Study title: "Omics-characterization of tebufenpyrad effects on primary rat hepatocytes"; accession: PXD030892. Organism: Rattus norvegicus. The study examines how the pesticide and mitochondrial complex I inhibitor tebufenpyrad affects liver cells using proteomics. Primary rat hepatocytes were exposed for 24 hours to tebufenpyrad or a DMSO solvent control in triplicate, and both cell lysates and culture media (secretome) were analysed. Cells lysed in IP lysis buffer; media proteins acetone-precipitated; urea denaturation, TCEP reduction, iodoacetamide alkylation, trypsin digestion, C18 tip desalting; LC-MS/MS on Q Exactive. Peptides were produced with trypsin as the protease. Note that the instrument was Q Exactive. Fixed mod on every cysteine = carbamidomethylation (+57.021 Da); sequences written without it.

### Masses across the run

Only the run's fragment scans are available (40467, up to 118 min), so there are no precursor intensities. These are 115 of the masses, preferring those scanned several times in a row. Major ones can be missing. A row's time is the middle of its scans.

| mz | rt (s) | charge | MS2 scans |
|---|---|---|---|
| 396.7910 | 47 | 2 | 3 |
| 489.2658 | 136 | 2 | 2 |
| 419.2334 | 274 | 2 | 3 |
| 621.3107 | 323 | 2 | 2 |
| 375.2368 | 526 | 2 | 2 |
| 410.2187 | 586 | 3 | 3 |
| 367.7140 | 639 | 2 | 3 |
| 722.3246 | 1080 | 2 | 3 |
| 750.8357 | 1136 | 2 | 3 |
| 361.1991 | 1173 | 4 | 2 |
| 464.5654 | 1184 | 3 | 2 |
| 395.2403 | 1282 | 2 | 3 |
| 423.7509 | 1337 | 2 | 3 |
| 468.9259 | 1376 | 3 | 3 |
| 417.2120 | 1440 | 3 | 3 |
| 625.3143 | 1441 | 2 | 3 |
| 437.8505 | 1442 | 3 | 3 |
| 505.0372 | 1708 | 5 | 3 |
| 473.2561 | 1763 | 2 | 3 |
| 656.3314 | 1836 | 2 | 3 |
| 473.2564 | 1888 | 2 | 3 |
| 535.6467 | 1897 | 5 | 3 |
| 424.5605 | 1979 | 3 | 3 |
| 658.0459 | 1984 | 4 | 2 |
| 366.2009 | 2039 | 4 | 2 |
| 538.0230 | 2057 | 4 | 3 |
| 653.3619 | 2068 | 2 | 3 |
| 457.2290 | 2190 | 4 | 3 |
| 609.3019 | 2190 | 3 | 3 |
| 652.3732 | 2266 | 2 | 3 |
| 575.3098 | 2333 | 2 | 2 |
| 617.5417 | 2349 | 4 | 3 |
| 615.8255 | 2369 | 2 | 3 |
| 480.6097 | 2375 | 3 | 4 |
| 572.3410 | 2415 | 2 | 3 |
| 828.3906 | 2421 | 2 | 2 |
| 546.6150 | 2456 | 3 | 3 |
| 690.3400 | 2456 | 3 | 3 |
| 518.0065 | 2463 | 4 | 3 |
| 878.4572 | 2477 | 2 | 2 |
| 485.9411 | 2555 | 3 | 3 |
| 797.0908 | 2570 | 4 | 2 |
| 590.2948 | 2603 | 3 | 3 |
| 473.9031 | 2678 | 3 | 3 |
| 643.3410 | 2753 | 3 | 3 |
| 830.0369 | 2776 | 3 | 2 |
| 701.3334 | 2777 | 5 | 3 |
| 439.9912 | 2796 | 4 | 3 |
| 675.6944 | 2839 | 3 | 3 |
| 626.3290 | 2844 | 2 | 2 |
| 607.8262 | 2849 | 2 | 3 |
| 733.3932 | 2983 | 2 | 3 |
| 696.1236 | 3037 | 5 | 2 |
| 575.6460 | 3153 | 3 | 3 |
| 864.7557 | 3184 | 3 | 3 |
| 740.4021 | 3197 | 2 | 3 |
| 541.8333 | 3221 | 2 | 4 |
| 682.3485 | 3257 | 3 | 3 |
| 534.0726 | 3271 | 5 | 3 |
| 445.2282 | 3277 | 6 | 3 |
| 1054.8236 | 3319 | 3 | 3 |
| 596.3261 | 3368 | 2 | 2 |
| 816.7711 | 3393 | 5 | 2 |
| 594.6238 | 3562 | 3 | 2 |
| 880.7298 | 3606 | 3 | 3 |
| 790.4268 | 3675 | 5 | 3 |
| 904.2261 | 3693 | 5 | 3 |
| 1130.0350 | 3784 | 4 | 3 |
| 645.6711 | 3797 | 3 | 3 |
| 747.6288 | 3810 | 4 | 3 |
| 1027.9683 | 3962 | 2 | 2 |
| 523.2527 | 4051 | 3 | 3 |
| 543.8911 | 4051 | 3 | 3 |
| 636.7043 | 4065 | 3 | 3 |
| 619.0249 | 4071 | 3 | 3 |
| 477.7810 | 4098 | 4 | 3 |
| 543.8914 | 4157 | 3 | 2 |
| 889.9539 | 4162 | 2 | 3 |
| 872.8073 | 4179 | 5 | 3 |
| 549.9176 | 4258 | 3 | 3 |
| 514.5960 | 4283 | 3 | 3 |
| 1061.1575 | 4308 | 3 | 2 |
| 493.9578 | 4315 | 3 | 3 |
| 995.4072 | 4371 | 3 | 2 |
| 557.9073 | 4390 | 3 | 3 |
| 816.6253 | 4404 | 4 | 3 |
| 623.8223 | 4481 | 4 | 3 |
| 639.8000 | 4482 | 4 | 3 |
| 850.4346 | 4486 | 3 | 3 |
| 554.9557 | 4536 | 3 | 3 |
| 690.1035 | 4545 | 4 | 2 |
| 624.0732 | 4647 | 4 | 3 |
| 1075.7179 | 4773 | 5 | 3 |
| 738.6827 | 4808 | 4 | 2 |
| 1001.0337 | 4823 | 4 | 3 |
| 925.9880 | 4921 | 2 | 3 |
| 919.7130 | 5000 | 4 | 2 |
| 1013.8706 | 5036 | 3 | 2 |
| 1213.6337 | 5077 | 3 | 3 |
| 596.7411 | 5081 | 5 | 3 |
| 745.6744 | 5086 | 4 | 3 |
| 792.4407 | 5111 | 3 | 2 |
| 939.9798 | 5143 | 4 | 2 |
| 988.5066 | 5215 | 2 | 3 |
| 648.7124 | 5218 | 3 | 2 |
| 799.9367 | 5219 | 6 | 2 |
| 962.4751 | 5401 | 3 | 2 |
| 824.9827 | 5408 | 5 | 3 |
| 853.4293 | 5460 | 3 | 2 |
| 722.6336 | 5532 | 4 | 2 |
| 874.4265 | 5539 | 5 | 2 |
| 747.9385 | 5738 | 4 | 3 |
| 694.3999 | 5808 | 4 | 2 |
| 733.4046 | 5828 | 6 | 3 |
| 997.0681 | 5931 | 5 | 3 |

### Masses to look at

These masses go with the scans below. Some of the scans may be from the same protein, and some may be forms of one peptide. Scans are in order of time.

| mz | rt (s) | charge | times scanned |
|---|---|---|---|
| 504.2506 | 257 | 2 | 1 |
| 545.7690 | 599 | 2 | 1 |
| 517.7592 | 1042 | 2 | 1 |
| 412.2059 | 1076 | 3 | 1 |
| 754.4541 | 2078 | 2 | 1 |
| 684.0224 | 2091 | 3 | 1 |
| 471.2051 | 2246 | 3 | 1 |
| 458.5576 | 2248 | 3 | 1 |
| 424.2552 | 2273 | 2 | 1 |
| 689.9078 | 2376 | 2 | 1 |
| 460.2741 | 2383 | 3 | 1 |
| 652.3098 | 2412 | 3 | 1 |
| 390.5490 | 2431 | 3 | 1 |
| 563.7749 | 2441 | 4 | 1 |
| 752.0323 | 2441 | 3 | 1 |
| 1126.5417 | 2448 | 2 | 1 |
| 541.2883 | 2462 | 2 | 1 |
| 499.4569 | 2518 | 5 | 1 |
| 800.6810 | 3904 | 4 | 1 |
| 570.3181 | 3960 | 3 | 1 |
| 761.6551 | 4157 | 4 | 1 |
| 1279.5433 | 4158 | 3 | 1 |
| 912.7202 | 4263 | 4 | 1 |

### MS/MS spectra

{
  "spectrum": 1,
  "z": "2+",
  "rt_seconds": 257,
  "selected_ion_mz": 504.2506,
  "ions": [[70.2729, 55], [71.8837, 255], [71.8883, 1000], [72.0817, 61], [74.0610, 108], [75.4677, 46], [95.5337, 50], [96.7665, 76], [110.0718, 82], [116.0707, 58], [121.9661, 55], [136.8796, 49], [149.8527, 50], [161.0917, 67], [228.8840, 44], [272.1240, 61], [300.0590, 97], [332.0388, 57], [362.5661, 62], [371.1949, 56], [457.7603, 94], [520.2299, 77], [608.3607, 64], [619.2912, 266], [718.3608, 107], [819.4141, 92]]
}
Leading candidate: TSTVVCGQR
P(correct): 99%
Protein: Coagulation factor XII (F12, D3ZTE0)
Peaks accounted for: 520.2299 -> y(4) | 619.2912 -> y(5) | 718.3608 -> y(6) | 819.4141 -> y(7) | 272.1240 -> b(3)-H2O | 371.1949 -> b(4)-H2O | 74.0610 -> a(1) | 161.0917 -> a(2) | 72.0817 -> imm V

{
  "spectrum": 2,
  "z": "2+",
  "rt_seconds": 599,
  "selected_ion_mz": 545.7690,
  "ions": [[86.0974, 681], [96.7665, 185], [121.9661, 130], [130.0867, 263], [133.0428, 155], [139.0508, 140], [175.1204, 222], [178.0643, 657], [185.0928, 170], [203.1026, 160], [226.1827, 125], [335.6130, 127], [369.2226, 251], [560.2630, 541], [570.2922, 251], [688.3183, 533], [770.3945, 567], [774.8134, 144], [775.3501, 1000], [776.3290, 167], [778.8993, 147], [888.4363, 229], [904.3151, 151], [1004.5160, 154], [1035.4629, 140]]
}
Leading candidate: TTLSGAPCQR
P(correct): 99%
Protein: Coagulation factor XII (F12, D3ZTE0)
Peaks accounted for: 175.1204 -> y(1) | 560.2630 -> y(4) | 688.3183 -> y(6) | 775.3501 -> y(7) | 888.4363 -> y(8) | 203.1026 -> b(2) | 185.0928 -> b(2)-H2O | 86.0974 -> imm L/I | 133.0428 -> imm C(cam)

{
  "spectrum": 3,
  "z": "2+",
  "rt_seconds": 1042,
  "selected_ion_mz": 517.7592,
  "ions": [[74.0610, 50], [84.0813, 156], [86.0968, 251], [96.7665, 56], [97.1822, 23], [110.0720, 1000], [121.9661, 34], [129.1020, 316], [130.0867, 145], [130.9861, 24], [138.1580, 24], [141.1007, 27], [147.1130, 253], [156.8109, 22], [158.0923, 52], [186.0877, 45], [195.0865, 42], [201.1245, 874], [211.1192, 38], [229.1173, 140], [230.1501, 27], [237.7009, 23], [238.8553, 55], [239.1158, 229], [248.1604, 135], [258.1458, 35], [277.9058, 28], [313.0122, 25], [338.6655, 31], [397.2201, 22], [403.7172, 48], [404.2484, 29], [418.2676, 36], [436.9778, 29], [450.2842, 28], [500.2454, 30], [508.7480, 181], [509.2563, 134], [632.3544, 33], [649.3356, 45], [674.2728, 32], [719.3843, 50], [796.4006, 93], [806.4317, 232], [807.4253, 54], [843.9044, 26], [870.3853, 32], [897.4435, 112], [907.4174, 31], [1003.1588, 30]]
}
Leading candidate: HTFCAGLTK
P(correct): 99%
Protein: Haptoglobin (Hp, P06866)
Peaks accounted for: 147.1130 -> y(1) | 248.1604 -> y(2) | 418.2676 -> y(4) | 649.3356 -> y(6) | 796.4006 -> y(7) | 897.4435 -> y(8) | 239.1158 -> b(2) | 674.2728 -> b(6) | 129.1020 -> y(1)-H2O | 130.0867 -> y(1)-NH3 | 230.1501 -> y(2)-H2O | 201.1245 -> y(4)-NH3 2+ | 870.3853 -> b(8)-H2O | 211.1192 -> a(2) | 508.7480 -> prec-H2O 2+ | 74.0610 -> imm T | 84.0813 -> imm K-NH3 | 86.0968 -> imm L/I | 110.0720 -> imm H

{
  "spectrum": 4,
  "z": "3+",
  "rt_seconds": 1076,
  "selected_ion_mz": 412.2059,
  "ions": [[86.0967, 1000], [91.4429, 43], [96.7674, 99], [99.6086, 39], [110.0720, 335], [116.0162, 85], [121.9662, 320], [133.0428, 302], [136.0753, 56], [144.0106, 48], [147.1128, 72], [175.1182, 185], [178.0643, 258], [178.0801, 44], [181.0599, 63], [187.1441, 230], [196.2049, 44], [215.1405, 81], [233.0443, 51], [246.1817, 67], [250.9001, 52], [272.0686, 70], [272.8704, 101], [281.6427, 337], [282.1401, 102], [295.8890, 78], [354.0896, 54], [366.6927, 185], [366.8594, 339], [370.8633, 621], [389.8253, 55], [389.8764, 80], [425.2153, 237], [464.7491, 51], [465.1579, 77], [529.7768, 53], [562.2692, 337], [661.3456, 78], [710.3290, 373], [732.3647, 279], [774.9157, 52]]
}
Leading candidate: CQTLAVHSYR
P(correct): 99%
Protein: Coagulation factor XII (F12, D3ZTE0)
Peaks accounted for: 175.1182 -> y(1) | 425.2153 -> y(3) | 562.2692 -> y(4) | 281.6427 -> y(4) 2+ | 661.3456 -> y(5) | 732.3647 -> y(6) | 366.6927 -> y(6) 2+ | 464.7491 -> y(8)-H2O 2+ | 272.0686 -> b(2)-NH3 | 133.0428 -> a(1) | 187.1441 -> TL-CO internal | 215.1405 -> TL internal | 86.0967 -> imm L/I | 110.0720 -> imm H | 136.0753 -> imm Y

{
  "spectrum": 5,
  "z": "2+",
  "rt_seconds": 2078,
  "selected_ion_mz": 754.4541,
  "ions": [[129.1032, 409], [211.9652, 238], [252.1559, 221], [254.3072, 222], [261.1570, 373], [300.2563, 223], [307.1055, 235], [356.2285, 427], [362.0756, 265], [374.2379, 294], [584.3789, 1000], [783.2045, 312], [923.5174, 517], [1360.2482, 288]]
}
Leading candidate: KGAVSPVGVQPILNK as its M+1 isotope
P(correct): 90%
Protein: Haptoglobin (Hp, P06866)
Peaks accounted for: 261.1570 -> y(2) | 374.2379 -> y(3) | 584.3789 -> y(5) | 356.2285 -> b(4) | 923.5174 -> b(10) | 129.1032 -> y(1)-H2O

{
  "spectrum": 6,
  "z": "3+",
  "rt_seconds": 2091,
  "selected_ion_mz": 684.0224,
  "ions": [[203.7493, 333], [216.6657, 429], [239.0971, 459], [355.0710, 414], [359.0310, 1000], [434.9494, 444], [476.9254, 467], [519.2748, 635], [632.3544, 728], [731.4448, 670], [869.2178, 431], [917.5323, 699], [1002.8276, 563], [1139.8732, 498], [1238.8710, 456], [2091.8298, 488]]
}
Leading candidate: SKEFKDGAGDPSVVLTVDGK as its M+1 isotope
P(correct): 60%
Protein: Coagulation factor XII (F12, D3ZTE0), if the peptide is right
Peaks accounted for: 519.2748 -> y(5) | 632.3544 -> y(6) | 917.5323 -> y(9)

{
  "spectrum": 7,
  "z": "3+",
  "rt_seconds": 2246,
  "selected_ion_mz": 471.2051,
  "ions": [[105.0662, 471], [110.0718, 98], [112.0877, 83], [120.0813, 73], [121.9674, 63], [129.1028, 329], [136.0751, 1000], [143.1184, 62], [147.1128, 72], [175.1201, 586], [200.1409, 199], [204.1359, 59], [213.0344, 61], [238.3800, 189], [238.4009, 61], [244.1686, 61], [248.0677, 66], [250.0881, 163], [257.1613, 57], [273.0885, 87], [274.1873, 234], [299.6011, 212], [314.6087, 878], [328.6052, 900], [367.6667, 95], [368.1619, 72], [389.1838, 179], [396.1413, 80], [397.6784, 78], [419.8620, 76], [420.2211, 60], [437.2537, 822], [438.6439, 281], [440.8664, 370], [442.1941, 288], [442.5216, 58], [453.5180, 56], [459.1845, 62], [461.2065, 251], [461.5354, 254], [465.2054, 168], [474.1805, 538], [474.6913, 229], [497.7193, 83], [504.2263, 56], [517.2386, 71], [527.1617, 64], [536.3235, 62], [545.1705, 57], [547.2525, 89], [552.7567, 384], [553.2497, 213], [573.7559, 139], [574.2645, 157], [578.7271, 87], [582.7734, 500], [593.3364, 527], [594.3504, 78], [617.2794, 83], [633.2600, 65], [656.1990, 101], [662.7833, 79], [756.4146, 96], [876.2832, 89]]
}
Leading candidate: SCAVAEYGVYVR and a calcium ion in place of two protons (+37.947 Da), position not fixed by the fragments
P(correct): 90%
Protein: Haptoglobin (Hp, P06866)
Peaks accounted for: 175.1201 -> y(1) | 274.1873 -> y(2) | 437.2537 -> y(3) | 536.3235 -> y(4) | 593.3364 -> y(5) | 756.4146 -> y(6) | 497.7193 -> y(8) 2+ | 547.2525 -> y(9) 2+ | 582.7734 -> y(10) 2+ | 662.7833 -> y(11) 2+ | 442.1941 -> y(11) 3+ | 248.0677 -> b(2) | 656.1990 -> b(6) | 876.2832 -> b(8) | 257.1613 -> y(2)-NH3 | 420.2211 -> y(3)-NH3 | 573.7559 -> y(10)-H2O 2+ | 574.2645 -> y(10)-NH3 2+ | 465.2054 -> prec-H2O 3+ | 112.0877 -> imm R-NH3 | 136.0751 -> imm Y

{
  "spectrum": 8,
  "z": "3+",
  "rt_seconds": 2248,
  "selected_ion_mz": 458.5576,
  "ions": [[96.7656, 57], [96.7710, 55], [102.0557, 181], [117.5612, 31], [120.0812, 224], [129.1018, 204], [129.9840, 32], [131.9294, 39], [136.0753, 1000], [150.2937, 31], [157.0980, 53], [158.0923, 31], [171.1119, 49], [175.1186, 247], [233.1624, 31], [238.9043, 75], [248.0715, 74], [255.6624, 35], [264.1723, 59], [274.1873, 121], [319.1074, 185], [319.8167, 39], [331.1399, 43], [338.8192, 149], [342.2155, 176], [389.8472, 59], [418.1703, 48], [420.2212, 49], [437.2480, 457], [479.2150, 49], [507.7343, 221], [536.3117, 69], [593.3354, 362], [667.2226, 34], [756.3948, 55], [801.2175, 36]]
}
Relative to scan 7, the neutral mass is about 37.94 Da lighter. The peaks in common include scan 7's b(2), y(1), y(2), y(3), y(4) and y(5).
Leading candidate: SCAVAEYGVYVR
P(correct): 99%
Protein: Haptoglobin (Hp, P06866)
Peaks accounted for: 175.1186 -> y(1) | 274.1873 -> y(2) | 437.2480 -> y(3) | 536.3117 -> y(4) | 593.3354 -> y(5) | 756.3948 -> y(6) | 248.0715 -> b(2) | 319.1074 -> b(3) | 418.1703 -> b(4) | 158.0923 -> y(1)-NH3 | 420.2212 -> y(3)-NH3 | 129.1018 -> GV-CO internal | 157.0980 -> GV internal | 171.1119 -> AV internal | 331.1399 -> CAV internal | 102.0557 -> imm E | 136.0753 -> imm Y

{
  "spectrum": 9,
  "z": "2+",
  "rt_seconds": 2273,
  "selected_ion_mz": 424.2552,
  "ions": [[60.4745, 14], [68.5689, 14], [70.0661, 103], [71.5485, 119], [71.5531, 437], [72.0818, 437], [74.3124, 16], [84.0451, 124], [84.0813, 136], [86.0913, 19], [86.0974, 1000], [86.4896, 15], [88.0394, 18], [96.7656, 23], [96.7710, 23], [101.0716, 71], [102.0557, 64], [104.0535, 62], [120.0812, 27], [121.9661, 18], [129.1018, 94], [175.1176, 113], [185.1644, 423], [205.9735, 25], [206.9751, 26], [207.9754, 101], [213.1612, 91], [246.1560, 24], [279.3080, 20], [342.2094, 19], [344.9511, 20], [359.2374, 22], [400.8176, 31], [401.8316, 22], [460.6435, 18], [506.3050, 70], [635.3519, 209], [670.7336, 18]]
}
Leading candidate: VLFELAR
P(correct): 85%
Protein: Katanin p60 ATPase-containing subunit A-like 2 (Katnal2, A0ABK0LWX3)
Peaks accounted for: 175.1176 -> y(1) | 246.1560 -> y(2) | 359.2374 -> y(3) | 635.3519 -> y(5) | 213.1612 -> b(2) | 342.2094 -> y(3)-NH3 | 185.1644 -> a(2) | 72.0818 -> imm V | 84.0451 -> imm E-H2O | 86.0974 -> imm L/I | 102.0557 -> imm E | 120.0812 -> imm F

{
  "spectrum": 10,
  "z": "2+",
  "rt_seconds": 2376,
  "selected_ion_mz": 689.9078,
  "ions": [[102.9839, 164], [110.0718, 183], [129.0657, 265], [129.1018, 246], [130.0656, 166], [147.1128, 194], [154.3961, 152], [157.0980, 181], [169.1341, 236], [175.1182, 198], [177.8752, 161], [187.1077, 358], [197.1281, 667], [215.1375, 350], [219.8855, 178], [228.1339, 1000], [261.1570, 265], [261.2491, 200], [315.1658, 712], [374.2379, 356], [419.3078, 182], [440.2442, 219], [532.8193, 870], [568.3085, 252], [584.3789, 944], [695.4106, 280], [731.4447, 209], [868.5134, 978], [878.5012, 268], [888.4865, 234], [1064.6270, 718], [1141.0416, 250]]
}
Leading candidate: GAVSPVGVQPILNK
P(correct): 99%
Protein: Haptoglobin (Hp, P06866)
Peaks accounted for: 147.1128 -> y(1) | 261.1570 -> y(2) | 374.2379 -> y(3) | 584.3789 -> y(5) | 868.5134 -> y(8) | 1064.6270 -> y(10) | 532.8193 -> y(10) 2+ | 129.0657 -> b(2) | 228.1339 -> b(3) | 315.1658 -> b(4) | 568.3085 -> b(7) | 129.1018 -> y(1)-H2O | 695.4106 -> y(6)-NH3 | 157.0980 -> VG internal | 169.1341 -> PV-CO internal | 187.1077 -> VS internal | 197.1281 -> PV internal

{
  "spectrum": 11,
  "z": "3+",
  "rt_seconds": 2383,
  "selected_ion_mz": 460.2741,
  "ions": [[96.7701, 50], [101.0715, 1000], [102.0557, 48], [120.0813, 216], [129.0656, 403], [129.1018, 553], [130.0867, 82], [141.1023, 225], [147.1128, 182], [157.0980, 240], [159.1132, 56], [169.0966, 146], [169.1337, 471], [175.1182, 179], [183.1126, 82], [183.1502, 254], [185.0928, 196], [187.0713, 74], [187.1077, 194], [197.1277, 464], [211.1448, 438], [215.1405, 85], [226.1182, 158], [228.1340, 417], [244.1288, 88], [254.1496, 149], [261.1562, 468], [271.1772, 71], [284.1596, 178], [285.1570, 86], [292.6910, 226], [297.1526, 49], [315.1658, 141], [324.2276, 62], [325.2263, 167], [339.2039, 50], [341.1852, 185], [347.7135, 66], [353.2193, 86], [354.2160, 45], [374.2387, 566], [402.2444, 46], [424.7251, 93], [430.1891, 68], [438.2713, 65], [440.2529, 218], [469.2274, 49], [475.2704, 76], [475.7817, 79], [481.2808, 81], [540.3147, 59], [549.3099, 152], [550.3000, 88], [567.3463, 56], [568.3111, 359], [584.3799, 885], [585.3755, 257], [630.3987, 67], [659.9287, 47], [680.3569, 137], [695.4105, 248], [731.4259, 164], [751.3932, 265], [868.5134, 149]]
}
The same neutral mass as scan 10, in a different charge state and at about the same time. Recurring here: scan 10's b(2), b(3), b(4), b(7), y(1), y(2), y(3) and y(5).
Leading candidate: GAVSPVGVQPILNK
P(correct): 99%
Protein: Haptoglobin (Hp, P06866)
Peaks accounted for: 147.1128 -> y(1) | 261.1562 -> y(2) | 374.2387 -> y(3) | 584.3799 -> y(5) | 292.6910 -> y(5) 2+ | 129.0656 -> b(2) | 228.1340 -> b(3) | 315.1658 -> b(4) | 568.3111 -> b(7) | 129.1018 -> y(1)-H2O | 130.0867 -> y(1)-NH3 | 244.1288 -> y(2)-NH3 | 567.3463 -> y(5)-NH3 | 695.4105 -> y(6)-NH3 | 475.7817 -> y(9)-NH3 2+ | 297.1526 -> b(4)-H2O | 550.3000 -> b(7)-H2O | 101.0715 -> a(2) | 540.3147 -> a(7) | 157.0980 -> VG internal | 159.1132 -> VS-CO internal | 169.0966 -> VS-H2O internal | 169.1337 -> PV-CO internal | 183.1502 -> PI-CO internal | 185.0928 -> SP internal | 187.1077 -> VS internal | 197.1277 -> PV internal | 211.1448 -> PI internal | 226.1182 -> QP internal | 254.1496 -> PVG internal | 284.1596 -> VSP internal | 285.1570 -> GVQ internal | 324.2276 -> PIL internal | 339.2039 -> QPI internal | 353.2193 -> PVGV internal | 438.2713 -> VQPI internal

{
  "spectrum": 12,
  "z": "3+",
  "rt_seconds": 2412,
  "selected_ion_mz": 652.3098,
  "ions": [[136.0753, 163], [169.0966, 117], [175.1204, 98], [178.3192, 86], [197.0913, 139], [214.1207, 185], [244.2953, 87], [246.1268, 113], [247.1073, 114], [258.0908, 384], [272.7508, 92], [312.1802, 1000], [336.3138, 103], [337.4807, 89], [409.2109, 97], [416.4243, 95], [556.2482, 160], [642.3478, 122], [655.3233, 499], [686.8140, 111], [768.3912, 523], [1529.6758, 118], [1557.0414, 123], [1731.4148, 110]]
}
Leading candidate: VNPCLN(+0.98)GGTCLLVEDHR
P(correct): 85%
Protein: Coagulation factor XII (F12, D3ZTE0)
Peaks accounted for: 175.1204 -> y(1) | 312.1802 -> y(2) | 556.2482 -> y(4) | 655.3233 -> y(5) | 214.1207 -> b(2) | 197.0913 -> b(2)-NH3 | 258.0908 -> PC internal

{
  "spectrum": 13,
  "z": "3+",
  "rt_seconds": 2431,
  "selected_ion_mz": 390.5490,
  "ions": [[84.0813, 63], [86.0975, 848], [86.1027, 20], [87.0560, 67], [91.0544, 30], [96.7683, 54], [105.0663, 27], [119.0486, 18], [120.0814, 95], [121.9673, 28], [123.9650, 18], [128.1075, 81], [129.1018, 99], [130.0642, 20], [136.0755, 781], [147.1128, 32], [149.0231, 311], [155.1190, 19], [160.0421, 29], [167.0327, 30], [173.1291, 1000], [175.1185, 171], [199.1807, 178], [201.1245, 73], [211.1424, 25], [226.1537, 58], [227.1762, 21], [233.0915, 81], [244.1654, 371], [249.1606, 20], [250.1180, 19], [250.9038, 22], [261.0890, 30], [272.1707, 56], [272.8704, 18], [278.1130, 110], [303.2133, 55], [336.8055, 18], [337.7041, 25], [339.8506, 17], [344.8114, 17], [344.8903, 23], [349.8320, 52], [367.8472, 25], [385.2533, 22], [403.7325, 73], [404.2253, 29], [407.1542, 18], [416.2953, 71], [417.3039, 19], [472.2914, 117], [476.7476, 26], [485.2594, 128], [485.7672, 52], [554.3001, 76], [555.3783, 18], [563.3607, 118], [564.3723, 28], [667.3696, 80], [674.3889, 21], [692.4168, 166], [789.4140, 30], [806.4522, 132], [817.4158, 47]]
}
Leading candidate: SIYNEFLKR
P(correct): 99%
Protein: 2-aminomuconic semialdehyde dehydrogenase (Aldh8a1, D3ZXY4)
Peaks accounted for: 175.1185 -> y(1) | 303.2133 -> y(2) | 416.2953 -> y(3) | 563.3607 -> y(4) | 692.4168 -> y(5) | 806.4522 -> y(6) | 403.7325 -> y(6) 2+ | 485.2594 -> y(7) 2+ | 201.1245 -> b(2) | 674.3889 -> y(5)-H2O | 337.7041 -> y(5)-H2O 2+ | 789.4140 -> y(6)-NH3 | 476.7476 -> y(7)-NH3 2+ | 173.1291 -> a(2) | 250.1180 -> YN-CO internal | 278.1130 -> YN internal | 407.1542 -> YNE internal | 84.0813 -> imm K-NH3 | 86.0975 -> imm L/I | 87.0560 -> imm N | 120.0814 -> imm F | 136.0755 -> imm Y

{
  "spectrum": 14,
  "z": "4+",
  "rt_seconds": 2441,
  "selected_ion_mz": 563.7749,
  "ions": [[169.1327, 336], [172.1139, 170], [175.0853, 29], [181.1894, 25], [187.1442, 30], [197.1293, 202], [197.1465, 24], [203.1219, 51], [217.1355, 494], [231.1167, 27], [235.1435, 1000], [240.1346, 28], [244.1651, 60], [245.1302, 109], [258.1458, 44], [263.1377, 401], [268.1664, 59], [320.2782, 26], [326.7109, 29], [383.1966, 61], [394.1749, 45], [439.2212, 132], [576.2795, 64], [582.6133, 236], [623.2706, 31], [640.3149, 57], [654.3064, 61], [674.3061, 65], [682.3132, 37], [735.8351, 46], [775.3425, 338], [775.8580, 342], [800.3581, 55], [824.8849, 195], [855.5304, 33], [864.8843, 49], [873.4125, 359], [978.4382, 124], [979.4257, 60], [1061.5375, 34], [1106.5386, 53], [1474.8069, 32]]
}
Leading candidate: YVMLPVADQEKCELHYEK
P(correct): 99%
Protein: Haptoglobin (Hp, P06866)
Peaks accounted for: 439.2212 -> y(3) | 576.2795 -> y(4) | 978.4382 -> y(7) | 1106.5386 -> y(8) | 682.3132 -> y(10) 2+ | 775.3425 -> y(12) 2+ | 824.8849 -> y(13) 2+ | 873.4125 -> y(14) 2+ | 582.6133 -> y(14) 3+ | 263.1377 -> b(2) | 394.1749 -> b(3) | 258.1458 -> y(2)-H2O | 864.8843 -> y(14)-NH3 2+ | 245.1302 -> b(2)-H2O | 235.1435 -> a(2) | 169.1327 -> PV-CO internal | 197.1293 -> PV internal | 203.1219 -> VM-CO internal | 231.1167 -> VM internal | 268.1664 -> PVA internal

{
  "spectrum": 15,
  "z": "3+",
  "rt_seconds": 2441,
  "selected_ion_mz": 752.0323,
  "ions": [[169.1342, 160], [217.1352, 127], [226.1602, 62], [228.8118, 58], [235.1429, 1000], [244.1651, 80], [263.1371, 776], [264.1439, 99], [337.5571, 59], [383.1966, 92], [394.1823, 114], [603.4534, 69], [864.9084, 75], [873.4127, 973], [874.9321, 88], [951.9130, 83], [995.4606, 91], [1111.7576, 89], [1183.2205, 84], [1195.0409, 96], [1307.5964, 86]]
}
Leading candidate: YVMLPVADQEKCELHYEK as its M+2 isotope
P(correct): 60%
Protein: Haptoglobin (Hp, P06866), if the peptide is right
Peaks accounted for: 873.4127 -> y(14) 2+ | 995.4606 -> y(16) 2+ | 263.1371 -> b(2) | 394.1823 -> b(3) | 864.9084 -> y(14)-NH3 2+ | 235.1429 -> a(2)

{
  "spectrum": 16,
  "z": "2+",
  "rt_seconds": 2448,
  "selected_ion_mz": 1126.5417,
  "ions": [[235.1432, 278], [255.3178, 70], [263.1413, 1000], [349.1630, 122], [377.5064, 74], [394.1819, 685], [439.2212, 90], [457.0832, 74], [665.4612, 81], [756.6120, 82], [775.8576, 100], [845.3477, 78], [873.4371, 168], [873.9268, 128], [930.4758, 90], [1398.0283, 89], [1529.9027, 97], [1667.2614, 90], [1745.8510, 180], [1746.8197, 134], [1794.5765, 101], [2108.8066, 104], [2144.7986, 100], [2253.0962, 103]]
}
Same neutral mass as scan 14, at another charge and at about the same time. Recurring here: that scan's b(2), b(3) and y(3).
Leading candidate: YVMLPVADQEKCELHYEK
P(correct): 60%
Protein: Haptoglobin (Hp, P06866), if the peptide is right
Peaks accounted for: 439.2212 -> y(3) | 1745.8510 -> y(14) | 263.1413 -> b(2) | 394.1819 -> b(3) | 235.1432 -> a(2)

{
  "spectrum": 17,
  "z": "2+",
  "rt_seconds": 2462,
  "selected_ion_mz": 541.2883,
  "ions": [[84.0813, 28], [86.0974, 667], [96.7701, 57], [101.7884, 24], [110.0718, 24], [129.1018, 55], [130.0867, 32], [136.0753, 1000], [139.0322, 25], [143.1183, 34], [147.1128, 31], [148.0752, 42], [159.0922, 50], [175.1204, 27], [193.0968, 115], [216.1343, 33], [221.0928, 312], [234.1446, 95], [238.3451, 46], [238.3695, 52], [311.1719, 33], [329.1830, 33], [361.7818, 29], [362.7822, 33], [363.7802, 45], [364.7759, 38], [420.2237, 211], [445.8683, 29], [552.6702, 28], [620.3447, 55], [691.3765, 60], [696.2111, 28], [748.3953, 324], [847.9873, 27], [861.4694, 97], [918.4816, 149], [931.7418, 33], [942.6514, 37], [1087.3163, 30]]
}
Leading candidate: YGLGATVWSK
P(correct): 99%
Protein: 2-aminomuconic semialdehyde dehydrogenase (Aldh8a1, D3ZXY4)
Peaks accounted for: 147.1128 -> y(1) | 234.1446 -> y(2) | 420.2237 -> y(3) | 620.3447 -> y(5) | 691.3765 -> y(6) | 748.3953 -> y(7) | 861.4694 -> y(8) | 221.0928 -> b(2) | 129.1018 -> y(1)-H2O | 130.0867 -> y(1)-NH3 | 216.1343 -> y(2)-H2O | 193.0968 -> a(2) | 329.1830 -> GATV internal | 84.0813 -> imm K-NH3 | 86.0974 -> imm L/I | 136.0753 -> imm Y | 159.0922 -> imm W

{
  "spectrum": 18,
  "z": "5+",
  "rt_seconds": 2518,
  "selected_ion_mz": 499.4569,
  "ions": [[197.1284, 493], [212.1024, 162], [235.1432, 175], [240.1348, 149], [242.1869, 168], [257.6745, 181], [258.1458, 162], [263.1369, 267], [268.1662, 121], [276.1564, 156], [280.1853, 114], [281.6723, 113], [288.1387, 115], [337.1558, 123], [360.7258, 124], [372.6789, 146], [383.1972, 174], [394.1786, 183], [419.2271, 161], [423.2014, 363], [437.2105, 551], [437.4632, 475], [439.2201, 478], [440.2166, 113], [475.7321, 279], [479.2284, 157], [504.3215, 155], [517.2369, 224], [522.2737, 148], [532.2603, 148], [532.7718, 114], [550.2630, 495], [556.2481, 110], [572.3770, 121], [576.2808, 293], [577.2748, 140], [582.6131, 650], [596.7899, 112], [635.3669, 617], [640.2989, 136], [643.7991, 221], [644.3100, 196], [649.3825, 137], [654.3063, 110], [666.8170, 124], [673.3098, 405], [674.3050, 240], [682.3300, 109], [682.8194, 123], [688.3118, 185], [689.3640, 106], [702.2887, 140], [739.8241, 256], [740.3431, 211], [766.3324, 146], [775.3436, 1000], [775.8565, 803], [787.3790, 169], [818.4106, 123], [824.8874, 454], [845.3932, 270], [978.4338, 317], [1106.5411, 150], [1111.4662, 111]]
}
Relative to scan 14, this peptide measures about 241.18 Da heavier. Recurring here: scan 14's y(3), y(4), y(7), y(8), y(12) 2+, y(13) 2+ and y(14) 3+. Shifted by that mass: scan 14's b(2) to 504.3215 (b(4) here), b(3) to 635.3669 (b(5) here).
Leading candidate: LKYVMLPVADQEKCELHYEK
P(correct): 99%
Protein: Haptoglobin (Hp, P06866)
Peaks accounted for: 276.1564 -> y(2) | 439.2201 -> y(3) | 576.2808 -> y(4) | 689.3640 -> y(5) | 818.4106 -> y(6) | 978.4338 -> y(7) | 1106.5411 -> y(8) | 682.3300 -> y(10) 2+ | 739.8241 -> y(11) 2+ | 775.3436 -> y(12) 2+ | 517.2369 -> y(12) 3+ | 824.8874 -> y(13) 2+ | 550.2630 -> y(13) 3+ | 582.6131 -> y(14) 3+ | 242.1869 -> b(2) | 504.3215 -> b(4) | 635.3669 -> b(5) | 258.1458 -> y(2)-H2O | 673.3098 -> y(10)-H2O 2+ | 197.1284 -> PV internal | 268.1662 -> PVA internal | 383.1972 -> PVAD internal | 394.1786 -> YVM internal | 522.2737 -> KYVM internal | 640.2989 -> PVADQE internal

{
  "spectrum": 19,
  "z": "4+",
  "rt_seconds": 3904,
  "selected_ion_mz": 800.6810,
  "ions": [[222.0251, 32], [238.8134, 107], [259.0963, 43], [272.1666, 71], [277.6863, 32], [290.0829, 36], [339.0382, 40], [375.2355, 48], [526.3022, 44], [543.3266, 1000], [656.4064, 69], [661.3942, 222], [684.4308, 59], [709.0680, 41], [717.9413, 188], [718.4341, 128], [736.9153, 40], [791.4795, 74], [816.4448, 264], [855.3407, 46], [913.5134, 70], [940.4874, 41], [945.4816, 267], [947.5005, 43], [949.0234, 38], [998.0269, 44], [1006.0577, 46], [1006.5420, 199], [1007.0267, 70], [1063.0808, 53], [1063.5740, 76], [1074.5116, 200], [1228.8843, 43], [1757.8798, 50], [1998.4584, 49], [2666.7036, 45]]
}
Leading candidate: KLSLELGGKNPAIIFEDANLEECIPATVR as its M+2 isotope
P(correct): 60%
Alternatives: KLSLELGGKNPAIIFEDAN(+0.98)LEECIPATVR as its M+1 isotope (30%)
A deamidated peptide is hard to tell from a heavier isotope of the unmodified one.
Protein: 2-aminomuconic semialdehyde dehydrogenase (Aldh8a1, D3ZXY4)
Fragments explained for the first candidate: 375.2355 -> y(3) | 543.3266 -> y(5) | 272.1666 -> y(5) 2+ | 656.4064 -> y(6) | 816.4448 -> y(7) | 945.4816 -> y(8) | 1074.5116 -> y(9) | 684.4308 -> b(6) | 661.3942 -> b(13) 2+ | 717.9413 -> b(14) 2+ | 791.4795 -> b(15) 2+ | 913.5134 -> b(17) 2+ | 949.0234 -> b(18) 2+ | 1006.0577 -> b(19) 2+ | 526.3022 -> y(5)-NH3 | 290.0829 -> EC internal

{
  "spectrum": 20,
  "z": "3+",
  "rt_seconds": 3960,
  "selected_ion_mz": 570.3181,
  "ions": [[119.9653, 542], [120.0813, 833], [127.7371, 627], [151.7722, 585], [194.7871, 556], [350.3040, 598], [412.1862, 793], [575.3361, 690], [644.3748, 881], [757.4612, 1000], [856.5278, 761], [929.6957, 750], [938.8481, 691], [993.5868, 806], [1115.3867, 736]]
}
Leading candidate: SSTAQAAVHVIAGLLDR
P(correct): 90%
Protein: Secernin-2 (Scrn2, Q6AYR8)
Peaks accounted for: 644.3748 -> y(6) | 757.4612 -> y(7) | 856.5278 -> y(8) | 993.5868 -> y(9)

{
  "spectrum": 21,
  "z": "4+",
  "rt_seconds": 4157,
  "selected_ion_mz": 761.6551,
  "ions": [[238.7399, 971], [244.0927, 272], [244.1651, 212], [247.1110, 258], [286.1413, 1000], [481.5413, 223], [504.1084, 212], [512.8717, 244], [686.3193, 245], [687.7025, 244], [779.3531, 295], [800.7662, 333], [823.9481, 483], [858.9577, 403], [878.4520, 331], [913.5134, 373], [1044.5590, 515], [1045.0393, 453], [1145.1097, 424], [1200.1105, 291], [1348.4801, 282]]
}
Leading candidate: VADVLEQSLEELAQAESKDQGKTLTLAR as its M+1 isotope
P(correct): 55%
Protein: 2-aminomuconic semialdehyde dehydrogenase (Aldh8a1, D3ZXY4), if the peptide is right
Peaks accounted for: 858.9577 -> y(16) 2+ | 1044.5590 -> y(19) 2+ | 286.1413 -> b(3) | 1200.1105 -> y(22)-NH3 2+

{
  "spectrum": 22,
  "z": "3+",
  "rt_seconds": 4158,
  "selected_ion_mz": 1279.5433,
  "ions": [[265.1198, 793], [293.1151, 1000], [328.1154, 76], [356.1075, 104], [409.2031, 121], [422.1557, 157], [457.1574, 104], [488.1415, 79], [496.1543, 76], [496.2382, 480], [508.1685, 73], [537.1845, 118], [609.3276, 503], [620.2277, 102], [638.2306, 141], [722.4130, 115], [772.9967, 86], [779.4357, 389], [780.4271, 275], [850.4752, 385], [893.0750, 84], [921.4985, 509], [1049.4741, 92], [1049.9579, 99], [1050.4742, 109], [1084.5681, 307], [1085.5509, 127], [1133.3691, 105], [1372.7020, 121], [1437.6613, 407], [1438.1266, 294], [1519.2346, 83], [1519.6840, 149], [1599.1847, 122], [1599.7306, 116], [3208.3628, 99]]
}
Leading candidate: YEEDTCYGDAGSAFAVHDTEEDTWYAAGILSFDK as its M+3 isotope
P(correct): 90%
Protein: Haptoglobin (Hp, P06866)
Peaks accounted for: 409.2031 -> y(3) | 496.2382 -> y(4) | 609.3276 -> y(5) | 722.4130 -> y(6) | 779.4357 -> y(7) | 850.4752 -> y(8) | 921.4985 -> y(9) | 1084.5681 -> y(10) | 1049.4741 -> y(18) 2+ | 293.1151 -> b(2) | 422.1557 -> b(3) | 537.1845 -> b(4) | 638.2306 -> b(5) | 1133.3691 -> b(9) | 620.2277 -> b(5)-H2O | 265.1198 -> a(2)

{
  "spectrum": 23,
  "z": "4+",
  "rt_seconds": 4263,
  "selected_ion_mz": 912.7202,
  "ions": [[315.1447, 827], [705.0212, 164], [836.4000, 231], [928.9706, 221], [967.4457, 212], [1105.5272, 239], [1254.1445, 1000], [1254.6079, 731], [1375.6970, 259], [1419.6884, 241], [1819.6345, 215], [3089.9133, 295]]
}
Leading candidate: WQVAVNLSLEPSLTEEPMKEPHEIEEIVFPR as its M+1 isotope
P(correct): 60%
Protein: Cadherin-2 (Cdh2, Q9Z1Y3), if the peptide is right
Peaks accounted for: 1105.5272 -> y(18) 2+ | 1254.1445 -> y(21) 2+ | 315.1447 -> b(2)

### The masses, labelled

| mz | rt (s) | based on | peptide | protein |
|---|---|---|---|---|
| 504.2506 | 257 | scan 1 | TSTVVCGQR | F12 |
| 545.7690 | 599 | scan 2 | TTLSGAPCQR | F12 |
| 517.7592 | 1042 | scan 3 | HTFCAGLTK | Hp |
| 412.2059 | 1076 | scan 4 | CQTLAVHSYR | F12 |
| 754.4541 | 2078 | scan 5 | KGAVSPVGVQPILNK as its M+1 isotope | Hp |
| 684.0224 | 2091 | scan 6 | SKEFKDGAGDPSVVLTVDGK as its M+1 isotope (uncertain) | F12, if the peptide is right |
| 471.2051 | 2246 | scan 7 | SCAVAEYGVYVR and a calcium ion in place of two protons (+37.947 Da), position not fixed by the fragments | Hp |
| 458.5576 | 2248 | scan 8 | SCAVAEYGVYVR | Hp |
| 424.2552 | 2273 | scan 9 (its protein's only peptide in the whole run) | VLFELAR | Katnal2 (rests on one peptide) |
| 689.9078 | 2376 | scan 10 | GAVSPVGVQPILNK | Hp |
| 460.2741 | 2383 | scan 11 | GAVSPVGVQPILNK | Hp |
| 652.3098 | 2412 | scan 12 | VNPCLN(+0.98)GGTCLLVEDHR | F12 |
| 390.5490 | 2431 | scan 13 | SIYNEFLKR | Aldh8a1 |
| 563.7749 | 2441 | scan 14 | YVMLPVADQEKCELHYEK | Hp |
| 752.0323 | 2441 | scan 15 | YVMLPVADQEKCELHYEK as its M+2 isotope (uncertain) | Hp, if the peptide is right |
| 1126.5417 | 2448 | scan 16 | YVMLPVADQEKCELHYEK (uncertain) | Hp, if the peptide is right |
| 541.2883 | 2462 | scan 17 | YGLGATVWSK | Aldh8a1 |
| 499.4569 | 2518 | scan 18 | LKYVMLPVADQEKCELHYEK | Hp |
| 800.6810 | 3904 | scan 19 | KLSLELGGKNPAIIFEDANLEECIPATVR as its M+2 isotope (uncertain) | Aldh8a1 |
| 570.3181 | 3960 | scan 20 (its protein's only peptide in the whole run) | SSTAQAAVHVIAGLLDR | Scrn2 (rests on one peptide) |
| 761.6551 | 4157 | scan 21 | VADVLEQSLEELAQAESKDQGKTLTLAR as its M+1 isotope (uncertain) | Aldh8a1, if the peptide is right |
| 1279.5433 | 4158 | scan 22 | YEEDTCYGDAGSAFAVHDTEEDTWYAAGILSFDK as its M+3 isotope | Hp |
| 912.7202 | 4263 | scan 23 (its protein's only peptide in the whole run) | WQVAVNLSLEPSLTEEPMKEPHEIEEIVFPR as its M+1 isotope (uncertain) | Cdh2, if the peptide is right (rests on one peptide) |

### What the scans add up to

- Scans 1, 2, 4 and 12: 4 peptides of Coagulation factor XII (F12, D3ZTE0). These scans cover residues 179-195, 230-239, 335-343 and 420-429 of its 595 residues. Scan 6 may belong here too.
- Scans 3, 5, 7, 8, 10, 11, 14, 18 and 22: 7 peptides of Haptoglobin (Hp, P06866). These scans cover residues 237-256 and 263-332 of its 347 residues. Scans 15 and 16 may belong here too.
- Scans 13, 17 and 19: 3 peptides of 2-aminomuconic semialdehyde dehydrogenase (Aldh8a1, D3ZXY4). These scans cover residues 249-277, 298-306 and 417-426 of its 487 residues. Scan 21 may belong here too.